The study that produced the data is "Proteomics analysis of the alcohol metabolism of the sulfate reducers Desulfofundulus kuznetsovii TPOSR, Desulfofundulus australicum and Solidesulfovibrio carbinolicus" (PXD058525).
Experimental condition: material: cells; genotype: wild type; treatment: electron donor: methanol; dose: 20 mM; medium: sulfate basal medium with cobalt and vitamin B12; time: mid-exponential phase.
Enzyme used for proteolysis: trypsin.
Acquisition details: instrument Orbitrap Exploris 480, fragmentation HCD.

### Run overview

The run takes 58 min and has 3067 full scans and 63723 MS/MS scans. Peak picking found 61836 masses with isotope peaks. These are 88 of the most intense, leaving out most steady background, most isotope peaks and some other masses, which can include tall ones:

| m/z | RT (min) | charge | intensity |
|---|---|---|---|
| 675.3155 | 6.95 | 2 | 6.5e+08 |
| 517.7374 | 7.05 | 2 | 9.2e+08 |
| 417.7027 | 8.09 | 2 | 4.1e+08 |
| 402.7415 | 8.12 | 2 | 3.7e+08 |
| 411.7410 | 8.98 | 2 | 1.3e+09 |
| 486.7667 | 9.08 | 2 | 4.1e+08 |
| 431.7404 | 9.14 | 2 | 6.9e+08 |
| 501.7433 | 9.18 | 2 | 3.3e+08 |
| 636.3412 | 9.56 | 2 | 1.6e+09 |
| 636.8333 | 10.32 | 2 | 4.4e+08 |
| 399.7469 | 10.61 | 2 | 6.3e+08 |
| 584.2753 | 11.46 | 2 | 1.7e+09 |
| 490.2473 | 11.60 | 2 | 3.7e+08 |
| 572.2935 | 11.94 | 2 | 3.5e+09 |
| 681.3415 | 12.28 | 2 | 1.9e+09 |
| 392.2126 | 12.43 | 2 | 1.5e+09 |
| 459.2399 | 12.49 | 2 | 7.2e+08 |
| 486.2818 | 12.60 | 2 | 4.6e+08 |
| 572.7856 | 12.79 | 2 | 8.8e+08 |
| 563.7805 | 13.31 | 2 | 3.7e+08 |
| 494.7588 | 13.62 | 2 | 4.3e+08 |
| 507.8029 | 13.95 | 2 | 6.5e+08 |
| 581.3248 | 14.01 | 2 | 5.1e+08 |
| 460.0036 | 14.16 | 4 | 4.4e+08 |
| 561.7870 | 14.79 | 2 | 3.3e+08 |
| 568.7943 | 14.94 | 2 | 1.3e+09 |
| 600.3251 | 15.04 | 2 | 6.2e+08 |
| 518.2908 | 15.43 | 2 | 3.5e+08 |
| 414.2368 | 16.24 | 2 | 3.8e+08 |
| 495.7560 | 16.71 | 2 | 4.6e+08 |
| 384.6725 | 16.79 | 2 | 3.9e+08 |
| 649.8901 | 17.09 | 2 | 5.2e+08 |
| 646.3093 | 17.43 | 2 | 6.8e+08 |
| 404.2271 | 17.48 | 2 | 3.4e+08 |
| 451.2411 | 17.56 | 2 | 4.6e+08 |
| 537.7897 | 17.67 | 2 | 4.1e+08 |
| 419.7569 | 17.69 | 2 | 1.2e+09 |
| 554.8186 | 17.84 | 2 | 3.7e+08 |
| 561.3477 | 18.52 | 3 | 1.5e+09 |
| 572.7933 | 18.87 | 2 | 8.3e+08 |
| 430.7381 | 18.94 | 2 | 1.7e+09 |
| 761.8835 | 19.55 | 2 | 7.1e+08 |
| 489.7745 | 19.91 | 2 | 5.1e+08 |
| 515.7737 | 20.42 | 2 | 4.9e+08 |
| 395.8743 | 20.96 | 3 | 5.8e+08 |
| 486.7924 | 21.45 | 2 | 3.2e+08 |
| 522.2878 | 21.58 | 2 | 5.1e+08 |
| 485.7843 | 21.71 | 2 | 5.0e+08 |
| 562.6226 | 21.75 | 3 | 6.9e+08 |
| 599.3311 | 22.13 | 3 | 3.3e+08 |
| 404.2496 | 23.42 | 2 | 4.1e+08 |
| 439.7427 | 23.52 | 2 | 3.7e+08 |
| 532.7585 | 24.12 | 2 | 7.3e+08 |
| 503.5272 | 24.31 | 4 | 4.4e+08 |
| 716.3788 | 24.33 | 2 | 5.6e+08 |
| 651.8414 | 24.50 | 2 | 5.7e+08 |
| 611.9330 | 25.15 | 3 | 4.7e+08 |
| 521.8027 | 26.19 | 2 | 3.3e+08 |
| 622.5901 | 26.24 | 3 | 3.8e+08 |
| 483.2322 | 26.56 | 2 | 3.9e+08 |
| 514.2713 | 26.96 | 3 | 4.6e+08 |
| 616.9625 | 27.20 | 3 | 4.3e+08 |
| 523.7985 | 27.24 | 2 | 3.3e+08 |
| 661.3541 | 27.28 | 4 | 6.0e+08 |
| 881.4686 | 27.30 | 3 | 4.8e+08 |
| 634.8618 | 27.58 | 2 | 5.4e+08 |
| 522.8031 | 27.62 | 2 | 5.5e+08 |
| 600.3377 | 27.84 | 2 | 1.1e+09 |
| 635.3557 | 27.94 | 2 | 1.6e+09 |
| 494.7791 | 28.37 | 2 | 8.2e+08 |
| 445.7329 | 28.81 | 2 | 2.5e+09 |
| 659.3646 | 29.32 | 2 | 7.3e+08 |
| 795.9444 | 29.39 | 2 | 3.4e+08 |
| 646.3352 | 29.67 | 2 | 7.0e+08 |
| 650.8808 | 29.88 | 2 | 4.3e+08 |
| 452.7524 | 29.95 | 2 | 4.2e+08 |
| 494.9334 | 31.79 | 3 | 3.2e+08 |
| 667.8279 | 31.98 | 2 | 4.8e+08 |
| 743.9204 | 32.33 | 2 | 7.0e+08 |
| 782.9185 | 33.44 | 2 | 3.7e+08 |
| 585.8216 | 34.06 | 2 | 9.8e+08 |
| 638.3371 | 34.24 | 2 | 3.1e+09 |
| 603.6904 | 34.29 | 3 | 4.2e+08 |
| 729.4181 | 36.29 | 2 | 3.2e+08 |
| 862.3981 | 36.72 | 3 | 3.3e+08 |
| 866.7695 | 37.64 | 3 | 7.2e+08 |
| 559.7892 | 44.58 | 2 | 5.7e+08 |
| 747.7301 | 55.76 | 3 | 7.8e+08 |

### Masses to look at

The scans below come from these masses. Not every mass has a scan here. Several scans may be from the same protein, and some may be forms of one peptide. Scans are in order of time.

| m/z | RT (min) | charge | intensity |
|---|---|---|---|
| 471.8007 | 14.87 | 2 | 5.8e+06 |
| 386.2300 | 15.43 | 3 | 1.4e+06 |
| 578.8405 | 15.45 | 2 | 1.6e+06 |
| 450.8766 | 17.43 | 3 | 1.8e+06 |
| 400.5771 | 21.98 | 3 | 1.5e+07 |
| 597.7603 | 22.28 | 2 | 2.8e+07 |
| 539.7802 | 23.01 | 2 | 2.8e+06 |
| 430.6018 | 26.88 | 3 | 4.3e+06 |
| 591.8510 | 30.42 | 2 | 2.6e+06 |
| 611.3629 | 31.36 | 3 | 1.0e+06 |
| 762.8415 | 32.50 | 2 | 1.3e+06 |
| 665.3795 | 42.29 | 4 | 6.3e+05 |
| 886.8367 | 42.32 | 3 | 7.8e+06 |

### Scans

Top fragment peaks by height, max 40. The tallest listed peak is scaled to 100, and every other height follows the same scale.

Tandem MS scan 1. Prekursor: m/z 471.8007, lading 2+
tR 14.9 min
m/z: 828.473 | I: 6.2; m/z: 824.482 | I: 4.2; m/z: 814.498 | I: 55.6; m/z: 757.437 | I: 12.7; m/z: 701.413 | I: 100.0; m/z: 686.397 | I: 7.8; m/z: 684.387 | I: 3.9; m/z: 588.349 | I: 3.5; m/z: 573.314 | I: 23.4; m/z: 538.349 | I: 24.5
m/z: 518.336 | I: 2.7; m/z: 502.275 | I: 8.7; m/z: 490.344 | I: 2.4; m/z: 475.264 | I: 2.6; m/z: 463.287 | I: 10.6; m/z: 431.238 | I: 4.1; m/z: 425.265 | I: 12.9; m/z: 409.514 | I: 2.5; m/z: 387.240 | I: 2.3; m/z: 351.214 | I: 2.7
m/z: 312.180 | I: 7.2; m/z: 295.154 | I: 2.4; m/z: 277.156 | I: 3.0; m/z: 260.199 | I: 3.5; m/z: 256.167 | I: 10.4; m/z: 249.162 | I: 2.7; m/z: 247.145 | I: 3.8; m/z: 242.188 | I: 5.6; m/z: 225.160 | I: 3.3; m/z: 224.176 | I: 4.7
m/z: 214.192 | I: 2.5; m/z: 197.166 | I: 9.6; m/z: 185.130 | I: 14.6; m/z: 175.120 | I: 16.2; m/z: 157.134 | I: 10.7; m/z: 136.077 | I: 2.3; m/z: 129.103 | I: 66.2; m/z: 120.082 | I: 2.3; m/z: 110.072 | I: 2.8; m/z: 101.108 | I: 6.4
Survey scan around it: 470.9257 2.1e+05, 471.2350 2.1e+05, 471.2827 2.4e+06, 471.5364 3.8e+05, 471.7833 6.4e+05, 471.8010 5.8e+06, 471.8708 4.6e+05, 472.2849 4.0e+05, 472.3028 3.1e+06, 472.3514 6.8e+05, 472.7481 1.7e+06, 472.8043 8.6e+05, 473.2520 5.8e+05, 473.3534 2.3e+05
Interpreted peaks: 175.120 (y(1)+); 312.180 (y(2)+); 425.265 (y(3)+); 538.349 (y(4)+); 701.413 (y(5)+); 351.214 (y(5)++); 814.498 (y(6)+); 242.188 (b(2)+); 518.336 (b(4)+); 295.154 (y(2)-NH3+); 684.387 (y(5)-NH3+); 224.176 (b(2)-H2O+); 225.160 (b(2)-NH3+); 387.240 (b(3)-H2O+); 101.108 (a(1)+); 214.192 (a(2)+); 490.344 (a(4)+); 463.287 (parent-NH3++); 249.162 (int. LY-CO); 277.156 (int. LY); 110.072 (imm. H); 136.077 (imm. Y)
Best candidate: KLYLIHR [99%]
From: Thioredoxin reductase (trxB, A0A4P6HKC6, Solidesulfovibrio carbinolicus)
Likely co-fragmented peptide: IAAIAAANAR/2 at m/z 471.28, with 185.130 (b(2)+); 256.167 (b(3)+); 431.238 (y(4)+); 502.275 (y(5)+); 573.314 (y(6)+); 686.397 (y(7)+); 757.437 (y(8)+); 828.473 (y(9)+)

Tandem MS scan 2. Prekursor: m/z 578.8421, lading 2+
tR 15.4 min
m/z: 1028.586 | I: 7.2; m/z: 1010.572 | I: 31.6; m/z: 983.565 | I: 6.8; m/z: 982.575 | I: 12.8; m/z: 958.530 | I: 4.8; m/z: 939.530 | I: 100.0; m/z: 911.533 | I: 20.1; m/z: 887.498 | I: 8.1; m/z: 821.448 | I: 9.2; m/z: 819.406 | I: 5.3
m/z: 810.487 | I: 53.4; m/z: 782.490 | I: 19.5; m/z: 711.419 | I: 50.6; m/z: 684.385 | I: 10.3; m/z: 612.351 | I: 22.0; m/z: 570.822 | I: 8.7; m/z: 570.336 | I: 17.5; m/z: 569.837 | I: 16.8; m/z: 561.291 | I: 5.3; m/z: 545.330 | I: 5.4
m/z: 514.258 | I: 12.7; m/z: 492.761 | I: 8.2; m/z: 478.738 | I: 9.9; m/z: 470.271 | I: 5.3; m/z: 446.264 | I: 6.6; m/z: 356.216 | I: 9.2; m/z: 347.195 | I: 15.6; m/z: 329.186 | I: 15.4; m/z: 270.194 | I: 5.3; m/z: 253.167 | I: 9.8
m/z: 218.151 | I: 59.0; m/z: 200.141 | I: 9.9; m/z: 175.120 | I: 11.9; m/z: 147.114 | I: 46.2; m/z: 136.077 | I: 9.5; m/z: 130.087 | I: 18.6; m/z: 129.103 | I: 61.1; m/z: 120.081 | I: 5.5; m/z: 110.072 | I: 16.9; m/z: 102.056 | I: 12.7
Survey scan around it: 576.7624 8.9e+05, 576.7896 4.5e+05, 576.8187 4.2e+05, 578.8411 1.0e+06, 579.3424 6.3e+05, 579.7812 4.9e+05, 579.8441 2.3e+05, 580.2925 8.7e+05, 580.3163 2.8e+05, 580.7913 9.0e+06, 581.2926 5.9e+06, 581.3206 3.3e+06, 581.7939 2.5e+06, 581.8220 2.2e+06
Interpreted peaks: 147.114 (y(1)+); 218.151 (y(2)+); 347.195 (y(3)+); 446.264 (y(4)+); 545.330 (y(5)+); 270.194 (b(2)+); 612.351 (b(6)+); 711.419 (b(7)+); 356.216 (b(7)++); 810.487 (b(8)+); 939.530 (b(9)+); 470.271 (b(9)++); 1010.572 (b(10)+); 129.103 (y(1)-H2O+); 130.087 (y(1)-NH3+); 200.141 (y(2)-H2O+); 329.186 (y(3)-H2O+); 253.167 (b(2)-NH3+); 782.490 (a(8)+); 911.533 (a(9)+); 982.575 (a(10)+); 569.837 (parent-H2O++); 102.056 (imm. E); 570.336 (parent-H2O++ 13C)
Best candidate: IRVGGEVVEAK [99%]
From: Thioredoxin reductase (trxB, A0A4P6HKC6, Solidesulfovibrio carbinolicus)

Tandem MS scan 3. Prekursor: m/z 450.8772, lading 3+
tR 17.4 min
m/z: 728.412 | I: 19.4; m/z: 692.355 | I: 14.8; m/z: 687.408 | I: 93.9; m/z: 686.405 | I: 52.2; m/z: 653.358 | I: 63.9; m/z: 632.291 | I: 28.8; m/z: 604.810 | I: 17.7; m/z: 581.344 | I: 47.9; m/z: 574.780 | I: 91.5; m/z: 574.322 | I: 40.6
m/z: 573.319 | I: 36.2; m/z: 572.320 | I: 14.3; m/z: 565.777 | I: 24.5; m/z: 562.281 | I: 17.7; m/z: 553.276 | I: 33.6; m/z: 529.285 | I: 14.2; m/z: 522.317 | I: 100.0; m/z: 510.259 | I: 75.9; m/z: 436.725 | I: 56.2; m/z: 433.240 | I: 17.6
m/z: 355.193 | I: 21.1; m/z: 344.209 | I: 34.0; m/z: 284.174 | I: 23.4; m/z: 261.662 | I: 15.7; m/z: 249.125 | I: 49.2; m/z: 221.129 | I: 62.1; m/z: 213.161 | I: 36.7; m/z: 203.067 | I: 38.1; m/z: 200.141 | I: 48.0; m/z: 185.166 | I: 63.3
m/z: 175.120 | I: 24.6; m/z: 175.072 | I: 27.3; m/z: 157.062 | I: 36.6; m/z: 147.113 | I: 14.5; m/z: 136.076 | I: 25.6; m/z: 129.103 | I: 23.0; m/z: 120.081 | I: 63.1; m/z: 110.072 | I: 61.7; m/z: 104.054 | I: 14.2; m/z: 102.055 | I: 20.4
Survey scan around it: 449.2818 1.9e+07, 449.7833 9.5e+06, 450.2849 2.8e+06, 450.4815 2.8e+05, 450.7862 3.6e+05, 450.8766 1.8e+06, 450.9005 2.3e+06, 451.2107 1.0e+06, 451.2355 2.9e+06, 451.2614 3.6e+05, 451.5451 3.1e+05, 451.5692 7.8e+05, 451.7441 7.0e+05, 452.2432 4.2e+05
Interpreted peaks: 175.120 (y(1)+); 355.193 (y(6)++); 436.725 (y(7)++); 510.259 (y(8)++); 574.780 (y(9)++); 632.291 (y(10)++); 203.067 (b(2)+); 529.285 (y(5)-NH3+); 692.355 (y(6)-NH3+); 565.777 (y(9)-H2O++); 175.072 (a(2)+); 102.055 (imm. E); 120.081 (imm. F); 136.076 (imm. Y)
Best candidate: SDEFYYGTGRR [99%]
From: Small ribosomal subunit protein uS9 (rpsI, A0A4P6HSB2, Solidesulfovibrio carbinolicus)

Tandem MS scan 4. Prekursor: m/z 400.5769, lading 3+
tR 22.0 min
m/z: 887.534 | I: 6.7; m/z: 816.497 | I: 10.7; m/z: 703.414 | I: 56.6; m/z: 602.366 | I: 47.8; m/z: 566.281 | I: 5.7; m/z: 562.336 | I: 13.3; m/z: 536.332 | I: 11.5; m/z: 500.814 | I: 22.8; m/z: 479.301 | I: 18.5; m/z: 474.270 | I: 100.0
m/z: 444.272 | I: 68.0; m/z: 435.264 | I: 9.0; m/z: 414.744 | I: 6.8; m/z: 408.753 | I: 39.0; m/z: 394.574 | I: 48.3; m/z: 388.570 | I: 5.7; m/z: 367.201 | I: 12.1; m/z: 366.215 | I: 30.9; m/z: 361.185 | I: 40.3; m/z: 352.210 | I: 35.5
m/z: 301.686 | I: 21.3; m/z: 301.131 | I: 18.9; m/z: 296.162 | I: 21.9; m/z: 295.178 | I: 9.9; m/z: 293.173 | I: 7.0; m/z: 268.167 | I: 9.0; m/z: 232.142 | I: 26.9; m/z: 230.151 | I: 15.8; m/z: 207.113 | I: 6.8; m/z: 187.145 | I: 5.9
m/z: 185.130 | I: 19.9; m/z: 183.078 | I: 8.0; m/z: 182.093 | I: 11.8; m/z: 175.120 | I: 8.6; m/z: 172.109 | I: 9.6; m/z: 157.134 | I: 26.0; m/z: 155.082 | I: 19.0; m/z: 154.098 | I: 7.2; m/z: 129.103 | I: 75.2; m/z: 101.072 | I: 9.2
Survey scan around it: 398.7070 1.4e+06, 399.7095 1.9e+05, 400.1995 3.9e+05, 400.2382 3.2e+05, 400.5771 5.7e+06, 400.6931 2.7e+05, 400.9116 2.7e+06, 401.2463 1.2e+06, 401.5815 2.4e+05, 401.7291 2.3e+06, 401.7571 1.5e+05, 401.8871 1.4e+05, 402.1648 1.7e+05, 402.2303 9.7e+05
Interpreted peaks: 175.120 (y(1)+); 232.142 (y(2)+); 361.185 (y(3)+); 474.270 (y(4)+); 602.366 (y(5)+); 301.686 (y(5)++); 703.414 (y(6)+); 352.210 (y(6)++); 816.497 (y(7)+); 408.753 (y(7)++); 887.534 (y(8)+); 444.272 (y(8)++); 500.814 (y(9)++); 536.332 (y(10)++); 293.173 (y(5)-NH3++); 435.264 (y(8)-H2O++); 182.093 (b(2)-H2O+); 183.078 (b(2)-NH3+); 295.178 (b(3)-H2O+); 296.162 (b(3)-NH3+); 366.215 (b(4)-H2O+); 367.201 (b(4)-NH3+); 479.301 (b(5)-H2O+); 101.072 (a(1)+); 172.109 (a(2)+); 394.574 (parent-H2O+++); 157.134 (int. AL-CO); 185.130 (int. AL); 230.151 (int. TK)
Best candidate: QALALTKLEGR [99%]
From: Small ribosomal subunit protein uS9 (rpsI, A0A4P6HSB2, Solidesulfovibrio carbinolicus)

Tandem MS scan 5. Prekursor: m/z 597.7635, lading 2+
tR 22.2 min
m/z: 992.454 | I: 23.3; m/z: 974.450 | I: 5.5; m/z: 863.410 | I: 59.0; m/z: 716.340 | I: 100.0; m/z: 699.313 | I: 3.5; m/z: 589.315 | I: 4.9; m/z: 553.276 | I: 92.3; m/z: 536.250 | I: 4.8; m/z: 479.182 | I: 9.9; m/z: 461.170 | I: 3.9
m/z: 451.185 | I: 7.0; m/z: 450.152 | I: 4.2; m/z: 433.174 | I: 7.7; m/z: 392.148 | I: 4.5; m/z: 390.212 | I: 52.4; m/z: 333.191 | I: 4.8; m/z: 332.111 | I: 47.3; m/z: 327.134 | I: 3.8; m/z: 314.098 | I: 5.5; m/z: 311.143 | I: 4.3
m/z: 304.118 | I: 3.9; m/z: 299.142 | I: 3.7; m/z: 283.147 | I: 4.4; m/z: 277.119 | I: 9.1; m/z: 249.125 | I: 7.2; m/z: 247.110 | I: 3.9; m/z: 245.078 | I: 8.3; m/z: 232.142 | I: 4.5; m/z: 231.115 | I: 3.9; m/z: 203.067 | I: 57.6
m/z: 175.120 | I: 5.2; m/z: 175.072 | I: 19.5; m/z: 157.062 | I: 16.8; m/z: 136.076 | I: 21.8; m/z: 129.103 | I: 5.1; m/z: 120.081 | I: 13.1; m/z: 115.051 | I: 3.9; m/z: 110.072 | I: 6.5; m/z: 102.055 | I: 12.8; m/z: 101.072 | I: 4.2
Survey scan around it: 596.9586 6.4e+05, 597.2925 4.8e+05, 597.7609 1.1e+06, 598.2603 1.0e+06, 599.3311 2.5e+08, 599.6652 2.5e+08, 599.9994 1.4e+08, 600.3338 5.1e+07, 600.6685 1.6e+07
Interpreted peaks: 175.120 (y(1)+); 232.142 (y(2)+); 333.191 (y(3)+); 390.212 (y(4)+); 553.276 (y(5)+); 716.340 (y(6)+); 863.410 (y(7)+); 992.454 (y(8)+); 203.067 (b(2)+); 332.111 (b(3)+); 479.182 (b(4)+); 536.250 (y(5)-NH3+); 699.313 (y(6)-NH3+); 974.450 (y(8)-H2O+); 314.098 (b(3)-H2O+); 461.170 (b(4)-H2O+); 175.072 (a(2)+); 304.118 (a(3)+); 451.185 (a(4)+); 245.078 (int. DE); 249.125 (int. EF-CO); 277.119 (int. EF); 283.147 (int. FY-CO); 299.142 (int. YY-CO); 311.143 (int. FY); 327.134 (int. YY); 392.148 (int. DEF); 102.055 (imm. E); 120.081 (imm. F); 136.076 (imm. Y)
Best candidate: SDEFYYGTGR [99%]
From: Small ribosomal subunit protein uS9 (rpsI, A0A4P6HSB2, Solidesulfovibrio carbinolicus)

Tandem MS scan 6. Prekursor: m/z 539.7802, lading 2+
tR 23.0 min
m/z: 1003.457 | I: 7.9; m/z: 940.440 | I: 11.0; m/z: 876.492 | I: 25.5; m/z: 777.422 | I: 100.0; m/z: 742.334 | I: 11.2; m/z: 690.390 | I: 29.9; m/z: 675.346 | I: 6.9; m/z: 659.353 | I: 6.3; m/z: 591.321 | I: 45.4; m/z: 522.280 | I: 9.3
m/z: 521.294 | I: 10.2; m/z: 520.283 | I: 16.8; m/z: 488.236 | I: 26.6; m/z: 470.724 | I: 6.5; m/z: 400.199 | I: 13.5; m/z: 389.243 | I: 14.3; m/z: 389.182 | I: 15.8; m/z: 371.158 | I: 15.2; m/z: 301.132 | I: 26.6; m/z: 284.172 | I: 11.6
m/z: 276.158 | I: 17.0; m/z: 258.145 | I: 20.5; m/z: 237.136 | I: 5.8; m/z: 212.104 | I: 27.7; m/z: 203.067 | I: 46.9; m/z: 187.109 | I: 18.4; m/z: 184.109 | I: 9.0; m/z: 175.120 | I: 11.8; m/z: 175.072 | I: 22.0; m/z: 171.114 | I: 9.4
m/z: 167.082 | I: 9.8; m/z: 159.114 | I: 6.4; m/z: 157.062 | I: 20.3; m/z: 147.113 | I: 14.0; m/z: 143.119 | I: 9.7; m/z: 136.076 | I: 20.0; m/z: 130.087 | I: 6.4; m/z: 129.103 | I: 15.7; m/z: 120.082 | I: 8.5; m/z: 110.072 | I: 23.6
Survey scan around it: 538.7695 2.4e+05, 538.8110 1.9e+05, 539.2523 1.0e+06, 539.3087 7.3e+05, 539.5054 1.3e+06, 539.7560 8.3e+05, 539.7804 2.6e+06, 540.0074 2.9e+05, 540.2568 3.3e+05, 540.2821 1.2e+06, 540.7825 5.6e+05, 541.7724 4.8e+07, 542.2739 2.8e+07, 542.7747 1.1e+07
Interpreted peaks: 147.113 (y(1)+); 276.158 (y(2)+); 389.243 (y(3)+); 520.283 (y(4)+); 591.321 (y(5)+); 690.390 (y(6)+); 777.422 (y(7)+); 876.492 (y(8)+); 203.067 (b(2)+); 488.236 (b(5)+); 129.103 (y(1)-H2O+); 130.087 (y(1)-NH3+); 258.145 (y(2)-H2O+); 371.158 (b(4)-H2O+); 175.072 (a(2)+); 143.119 (int. VA-CO); 159.114 (int. VS-CO); 171.114 (int. VA); 187.109 (int. VS)
Best candidate: SDVSVAMIEK [99%]
From: Thioredoxin reductase (trxB, A0A4P6HKC6, Solidesulfovibrio carbinolicus)

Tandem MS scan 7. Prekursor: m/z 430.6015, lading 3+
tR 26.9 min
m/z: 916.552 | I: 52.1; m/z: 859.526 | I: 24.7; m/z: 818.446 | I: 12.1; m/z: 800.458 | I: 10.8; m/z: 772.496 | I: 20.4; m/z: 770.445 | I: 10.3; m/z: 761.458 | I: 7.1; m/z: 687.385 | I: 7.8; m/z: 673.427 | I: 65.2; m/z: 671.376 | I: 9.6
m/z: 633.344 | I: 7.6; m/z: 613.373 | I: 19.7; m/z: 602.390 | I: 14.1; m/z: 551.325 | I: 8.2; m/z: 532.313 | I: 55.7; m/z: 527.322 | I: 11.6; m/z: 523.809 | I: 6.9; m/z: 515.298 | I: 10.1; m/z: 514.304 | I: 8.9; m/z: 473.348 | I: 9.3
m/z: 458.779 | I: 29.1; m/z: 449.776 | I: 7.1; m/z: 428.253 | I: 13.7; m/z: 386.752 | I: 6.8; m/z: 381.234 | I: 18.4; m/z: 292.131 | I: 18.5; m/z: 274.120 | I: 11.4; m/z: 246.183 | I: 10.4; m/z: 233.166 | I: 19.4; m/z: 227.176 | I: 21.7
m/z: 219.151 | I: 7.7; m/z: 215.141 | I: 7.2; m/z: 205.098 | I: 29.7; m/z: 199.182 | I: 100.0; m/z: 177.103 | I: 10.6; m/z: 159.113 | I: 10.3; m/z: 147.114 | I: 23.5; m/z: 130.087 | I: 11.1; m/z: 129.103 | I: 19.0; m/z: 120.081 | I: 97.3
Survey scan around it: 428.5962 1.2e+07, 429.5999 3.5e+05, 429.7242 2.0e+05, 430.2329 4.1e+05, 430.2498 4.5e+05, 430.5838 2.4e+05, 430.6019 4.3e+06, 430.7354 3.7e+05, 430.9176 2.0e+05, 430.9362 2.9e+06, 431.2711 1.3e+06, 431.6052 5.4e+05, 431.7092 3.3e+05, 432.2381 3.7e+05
Interpreted peaks: 147.114 (y(1)+); 246.183 (y(2)+); 473.348 (y(4)+); 602.390 (y(5)+); 673.427 (y(6)+); 772.496 (y(7)+); 386.752 (y(7)++); 859.526 (y(8)+); 916.552 (y(9)+); 458.779 (y(9)++); 532.313 (y(10)++); 227.176 (b(2)+); 129.103 (y(1)-H2O+); 130.087 (y(1)-NH3+); 449.776 (y(9)-H2O++); 199.182 (a(2)+); 177.103 (int. FG-CO); 205.098 (int. FG); 274.120 (int. FGS-H2O); 292.131 (int. FGS); 428.253 (int. VAEK); 120.081 (imm. F)
Best candidate: IIFGSVAEKVVK [99%]
From: Universal stress protein (C3Y92_03015, A0A4P6HIB7, Solidesulfovibrio carbinolicus)

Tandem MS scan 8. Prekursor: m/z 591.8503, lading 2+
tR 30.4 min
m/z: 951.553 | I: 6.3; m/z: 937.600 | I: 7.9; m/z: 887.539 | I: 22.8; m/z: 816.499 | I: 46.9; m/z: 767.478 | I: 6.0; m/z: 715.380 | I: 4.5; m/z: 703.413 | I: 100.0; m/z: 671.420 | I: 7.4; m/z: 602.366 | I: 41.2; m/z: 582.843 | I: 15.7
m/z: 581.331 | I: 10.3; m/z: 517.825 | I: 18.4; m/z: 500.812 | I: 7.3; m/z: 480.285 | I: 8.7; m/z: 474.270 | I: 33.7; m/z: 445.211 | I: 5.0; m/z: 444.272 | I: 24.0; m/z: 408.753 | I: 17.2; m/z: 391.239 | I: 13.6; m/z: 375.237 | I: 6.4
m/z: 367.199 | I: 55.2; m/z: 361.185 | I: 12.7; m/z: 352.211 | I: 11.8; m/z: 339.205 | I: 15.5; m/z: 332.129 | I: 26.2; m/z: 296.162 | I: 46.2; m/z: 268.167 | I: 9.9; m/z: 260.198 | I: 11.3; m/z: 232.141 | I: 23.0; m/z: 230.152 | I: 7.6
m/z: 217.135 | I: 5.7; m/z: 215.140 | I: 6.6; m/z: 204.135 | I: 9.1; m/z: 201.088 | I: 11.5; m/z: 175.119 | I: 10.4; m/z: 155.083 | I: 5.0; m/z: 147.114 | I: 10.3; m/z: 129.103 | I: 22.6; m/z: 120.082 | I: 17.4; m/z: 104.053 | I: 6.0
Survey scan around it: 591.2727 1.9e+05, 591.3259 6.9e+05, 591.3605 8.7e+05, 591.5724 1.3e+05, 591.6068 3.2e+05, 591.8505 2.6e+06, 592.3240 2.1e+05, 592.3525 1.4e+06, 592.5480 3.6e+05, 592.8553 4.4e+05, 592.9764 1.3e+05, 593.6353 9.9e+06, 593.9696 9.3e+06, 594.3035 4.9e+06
Compared with scan 4, the neutral mass is about 17.02 Da lighter. Shared peaks include that scan's y(5)+, y(6)+, y(6)++, y(7)+, y(7)++, y(8)+, y(8)++ and y(9)++.
Interpreted peaks: 175.119 (y(1)+); 232.141 (y(2)+); 361.185 (y(3)+); 474.270 (y(4)+); 602.366 (y(5)+); 703.413 (y(6)+); 352.211 (y(6)++); 816.499 (y(7)+); 408.753 (y(7)++); 887.539 (y(8)+); 444.272 (y(8)++); 500.812 (y(9)++); 296.162 (b(3)+); 367.199 (b(4)+); 480.285 (b(5)+); 581.331 (b(6)+); 951.553 (b(9)+); 155.083 (a(2)+); 268.167 (a(3)+); 339.205 (a(4)+); 582.843 (parent-H2O++); 215.140 (int. LT); 230.152 (int. TK)
Best candidate: [Gln->pyro-Glu]-QALALTKLEGR [99%]
From: Small ribosomal subunit protein uS9 (rpsI, A0A4P6HSB2, Solidesulfovibrio carbinolicus)

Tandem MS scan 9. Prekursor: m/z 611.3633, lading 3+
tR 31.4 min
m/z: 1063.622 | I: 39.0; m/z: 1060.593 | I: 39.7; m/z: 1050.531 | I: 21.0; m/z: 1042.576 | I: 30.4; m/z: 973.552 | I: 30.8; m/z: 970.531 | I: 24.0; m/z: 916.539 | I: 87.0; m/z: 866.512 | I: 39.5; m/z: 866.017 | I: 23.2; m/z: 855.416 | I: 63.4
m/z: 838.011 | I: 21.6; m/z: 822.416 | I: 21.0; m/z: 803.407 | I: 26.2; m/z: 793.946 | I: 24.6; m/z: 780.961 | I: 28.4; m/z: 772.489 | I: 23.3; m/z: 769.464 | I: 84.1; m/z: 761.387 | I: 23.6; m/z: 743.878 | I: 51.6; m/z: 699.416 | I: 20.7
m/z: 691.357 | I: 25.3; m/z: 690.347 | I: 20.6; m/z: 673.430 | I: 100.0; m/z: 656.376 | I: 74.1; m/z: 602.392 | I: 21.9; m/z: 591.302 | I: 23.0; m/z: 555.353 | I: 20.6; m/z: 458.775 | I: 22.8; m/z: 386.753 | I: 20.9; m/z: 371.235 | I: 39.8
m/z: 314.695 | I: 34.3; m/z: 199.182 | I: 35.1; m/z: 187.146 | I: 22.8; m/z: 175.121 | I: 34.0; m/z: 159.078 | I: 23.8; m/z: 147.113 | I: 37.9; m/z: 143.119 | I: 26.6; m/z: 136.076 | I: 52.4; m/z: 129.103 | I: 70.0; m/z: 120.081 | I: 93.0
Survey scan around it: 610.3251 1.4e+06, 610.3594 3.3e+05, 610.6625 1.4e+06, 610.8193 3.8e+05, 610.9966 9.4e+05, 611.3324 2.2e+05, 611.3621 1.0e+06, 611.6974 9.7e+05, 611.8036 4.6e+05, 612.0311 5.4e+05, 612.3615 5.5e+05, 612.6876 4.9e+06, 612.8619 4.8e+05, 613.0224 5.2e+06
Relative to scan 7, this peptide measures about 542.29 Da heavier. Recurring here: scan 7's y(1)+, y(5)+, y(6)+, y(7)+ and y(7)++. Shifted by that mass: that scan's b(2)+ to 769.464 (b(7)+ here).
Interpreted peaks: 147.113 (y(1)+); 602.392 (y(5)+); 673.430 (y(6)+); 772.489 (y(7)+); 386.753 (y(7)++); 1063.622 (y(10)+); 780.961 (y(14)++); 866.017 (y(16)++); 159.078 (b(2)+); 656.376 (b(6)+); 769.464 (b(7)+); 916.539 (b(8)+); 458.775 (b(8)++); 973.552 (b(9)+); 1060.593 (b(10)+); 793.946 (b(15)++); 129.103 (y(1)-H2O+); 1042.576 (b(10)-H2O+); 120.081 (imm. F); 866.512 (y(16)++ 13C)
Best candidate: TGIDRIIFGSVAEKVVK [99%]
From: Universal stress protein (C3Y92_03015, A0A4P6HIB7, Solidesulfovibrio carbinolicus)

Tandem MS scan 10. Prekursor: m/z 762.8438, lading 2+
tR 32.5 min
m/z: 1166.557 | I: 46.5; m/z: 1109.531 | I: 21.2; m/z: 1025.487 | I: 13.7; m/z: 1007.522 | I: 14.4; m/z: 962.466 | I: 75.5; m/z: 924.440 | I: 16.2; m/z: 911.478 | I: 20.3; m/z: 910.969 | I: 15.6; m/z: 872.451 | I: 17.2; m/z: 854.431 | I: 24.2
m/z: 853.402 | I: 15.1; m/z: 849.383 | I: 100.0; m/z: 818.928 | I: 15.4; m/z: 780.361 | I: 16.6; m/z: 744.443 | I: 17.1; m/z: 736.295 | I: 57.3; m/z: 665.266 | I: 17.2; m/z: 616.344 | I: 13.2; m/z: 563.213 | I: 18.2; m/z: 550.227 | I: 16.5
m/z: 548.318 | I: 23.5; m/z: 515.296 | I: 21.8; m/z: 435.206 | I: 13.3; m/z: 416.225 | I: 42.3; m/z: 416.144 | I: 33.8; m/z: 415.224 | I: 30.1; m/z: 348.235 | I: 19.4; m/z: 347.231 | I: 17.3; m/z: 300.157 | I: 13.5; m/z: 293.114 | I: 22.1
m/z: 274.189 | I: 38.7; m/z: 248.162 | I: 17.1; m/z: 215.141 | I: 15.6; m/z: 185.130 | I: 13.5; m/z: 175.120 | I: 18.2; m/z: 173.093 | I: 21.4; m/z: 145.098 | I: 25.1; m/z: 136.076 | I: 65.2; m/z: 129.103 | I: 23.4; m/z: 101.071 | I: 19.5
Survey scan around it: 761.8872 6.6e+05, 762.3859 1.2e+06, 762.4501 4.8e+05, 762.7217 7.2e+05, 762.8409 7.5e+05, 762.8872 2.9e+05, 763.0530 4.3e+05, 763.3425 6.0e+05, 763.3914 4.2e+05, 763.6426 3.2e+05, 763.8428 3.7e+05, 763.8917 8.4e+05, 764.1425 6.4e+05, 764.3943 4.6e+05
Interpreted peaks: 175.120 (y(1)+); 435.206 (y(3)+); 550.227 (y(4)+); 665.266 (y(5)+); 736.295 (y(6)+); 849.383 (y(7)+); 962.466 (y(8)+); 1109.531 (y(9)+); 1166.557 (y(10)+); 416.144 (b(4)+); 563.213 (b(5)+); 300.157 (int. LAD); 101.071 (imm. Q)
Best candidate: DDQGFILADDEMR [99%]
From: Thioredoxin reductase (trxB, A0A4P6HKC6, Solidesulfovibrio carbinolicus)

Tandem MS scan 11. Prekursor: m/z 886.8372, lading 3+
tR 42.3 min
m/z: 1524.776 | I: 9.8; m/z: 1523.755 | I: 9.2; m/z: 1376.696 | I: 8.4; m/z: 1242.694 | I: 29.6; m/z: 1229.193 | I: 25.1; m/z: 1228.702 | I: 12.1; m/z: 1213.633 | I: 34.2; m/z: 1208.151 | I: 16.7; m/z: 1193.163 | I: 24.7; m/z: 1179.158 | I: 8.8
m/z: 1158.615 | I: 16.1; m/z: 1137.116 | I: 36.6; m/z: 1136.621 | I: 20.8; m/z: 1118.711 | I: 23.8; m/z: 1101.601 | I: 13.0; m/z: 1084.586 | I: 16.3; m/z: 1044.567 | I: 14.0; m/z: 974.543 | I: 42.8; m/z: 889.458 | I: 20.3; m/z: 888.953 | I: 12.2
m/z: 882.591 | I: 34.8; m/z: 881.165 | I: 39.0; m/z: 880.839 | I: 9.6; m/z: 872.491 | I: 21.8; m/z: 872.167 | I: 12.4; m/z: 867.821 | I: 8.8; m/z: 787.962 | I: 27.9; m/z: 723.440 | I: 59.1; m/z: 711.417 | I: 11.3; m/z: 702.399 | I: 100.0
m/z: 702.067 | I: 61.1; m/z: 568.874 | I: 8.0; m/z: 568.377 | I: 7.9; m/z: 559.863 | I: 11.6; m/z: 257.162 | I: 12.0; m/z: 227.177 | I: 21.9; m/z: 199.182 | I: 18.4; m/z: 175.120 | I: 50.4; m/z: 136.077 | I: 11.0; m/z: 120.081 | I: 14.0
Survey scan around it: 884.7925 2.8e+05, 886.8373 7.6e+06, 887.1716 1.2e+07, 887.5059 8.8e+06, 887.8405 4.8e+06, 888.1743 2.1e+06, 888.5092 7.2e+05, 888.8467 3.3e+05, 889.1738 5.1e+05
Interpreted peaks: 175.120 (y(1)+); 882.591 (y(8)+); 568.377 (y(10)++); 723.440 (y(12)++); 787.962 (y(13)++); 974.543 (y(16)++); 227.177 (b(2)+); 711.417 (b(6)+); 1084.586 (b(9)+); 1213.633 (b(10)+); 1376.696 (b(11)+); 1523.755 (b(12)+); 888.953 (b(14)++); 1044.567 (b(17)++); 1136.621 (b(19)++); 1193.163 (b(20)++); 1242.694 (b(21)++); 257.162 (y(2)-NH3+); 1118.711 (y(10)-NH3+); 559.863 (y(10)-NH3++); 1101.601 (y(18)-NH3++); 1158.615 (y(19)-NH3++); 1208.151 (y(20)-NH3++); 199.182 (a(2)+); 880.839 (parent-H2O+++); 881.165 (parent-NH3+++); 120.081 (imm. F); 136.077 (imm. Y); 568.874 (y(10)++ 13C); 889.458 (b(14)++ 13C); 1137.116 (b(19)++ 13C)
Best candidate: ILVNDRPFEEYFPRPTLLAIVR [99%]
From: Small ribosomal subunit protein uS9 (rpsI, A0A4P6HSB2, Solidesulfovibrio carbinolicus)

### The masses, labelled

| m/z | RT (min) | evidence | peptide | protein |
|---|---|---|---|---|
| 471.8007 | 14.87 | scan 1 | KLYLIHR | trxB |
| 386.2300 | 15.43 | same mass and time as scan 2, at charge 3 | IRVGGEVVEAK | trxB |
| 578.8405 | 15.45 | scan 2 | IRVGGEVVEAK | trxB |
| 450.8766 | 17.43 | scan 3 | SDEFYYGTGRR | rpsI |
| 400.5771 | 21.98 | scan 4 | QALALTKLEGR | rpsI |
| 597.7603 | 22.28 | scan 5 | SDEFYYGTGR | rpsI |
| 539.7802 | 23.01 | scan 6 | SDVSVAMIEK | trxB |
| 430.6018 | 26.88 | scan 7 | IIFGSVAEKVVK | Universal stress protein (A0A4P6HIB7) |
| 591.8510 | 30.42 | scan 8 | [Gln->pyro-Glu]-QALALTKLEGR | rpsI |
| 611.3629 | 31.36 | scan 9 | TGIDRIIFGSVAEKVVK | Universal stress protein (A0A4P6HIB7) |
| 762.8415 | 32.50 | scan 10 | DDQGFILADDEMR | trxB |
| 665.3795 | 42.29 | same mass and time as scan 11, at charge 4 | ILVNDRPFEEYFPRPTLLAIVR | rpsI |
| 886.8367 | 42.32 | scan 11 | ILVNDRPFEEYFPRPTLLAIVR | rpsI |

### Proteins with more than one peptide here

- Scans 1, 2, 6 and 10: 4 peptides of Thioredoxin reductase (trxB, A0A4P6HKC6, Solidesulfovibrio carbinolicus). These scans cover residues 25-34, 94-104, 168-174 and 252-264 of its 309 residues.
- Scans 3, 4, 5, 8 and 11: 4 peptides of Small ribosomal subunit protein uS9 (rpsI, A0A4P6HSB2, Solidesulfovibrio carbinolicus). These scans cover residues 2-12 and 28-60 of its 130 residues.
- Scans 7 and 9: 2 peptides of Universal stress protein (C3Y92_03015, A0A4P6HIB7, Solidesulfovibrio carbinolicus). These scans cover residues 118-134 of its 149 residues.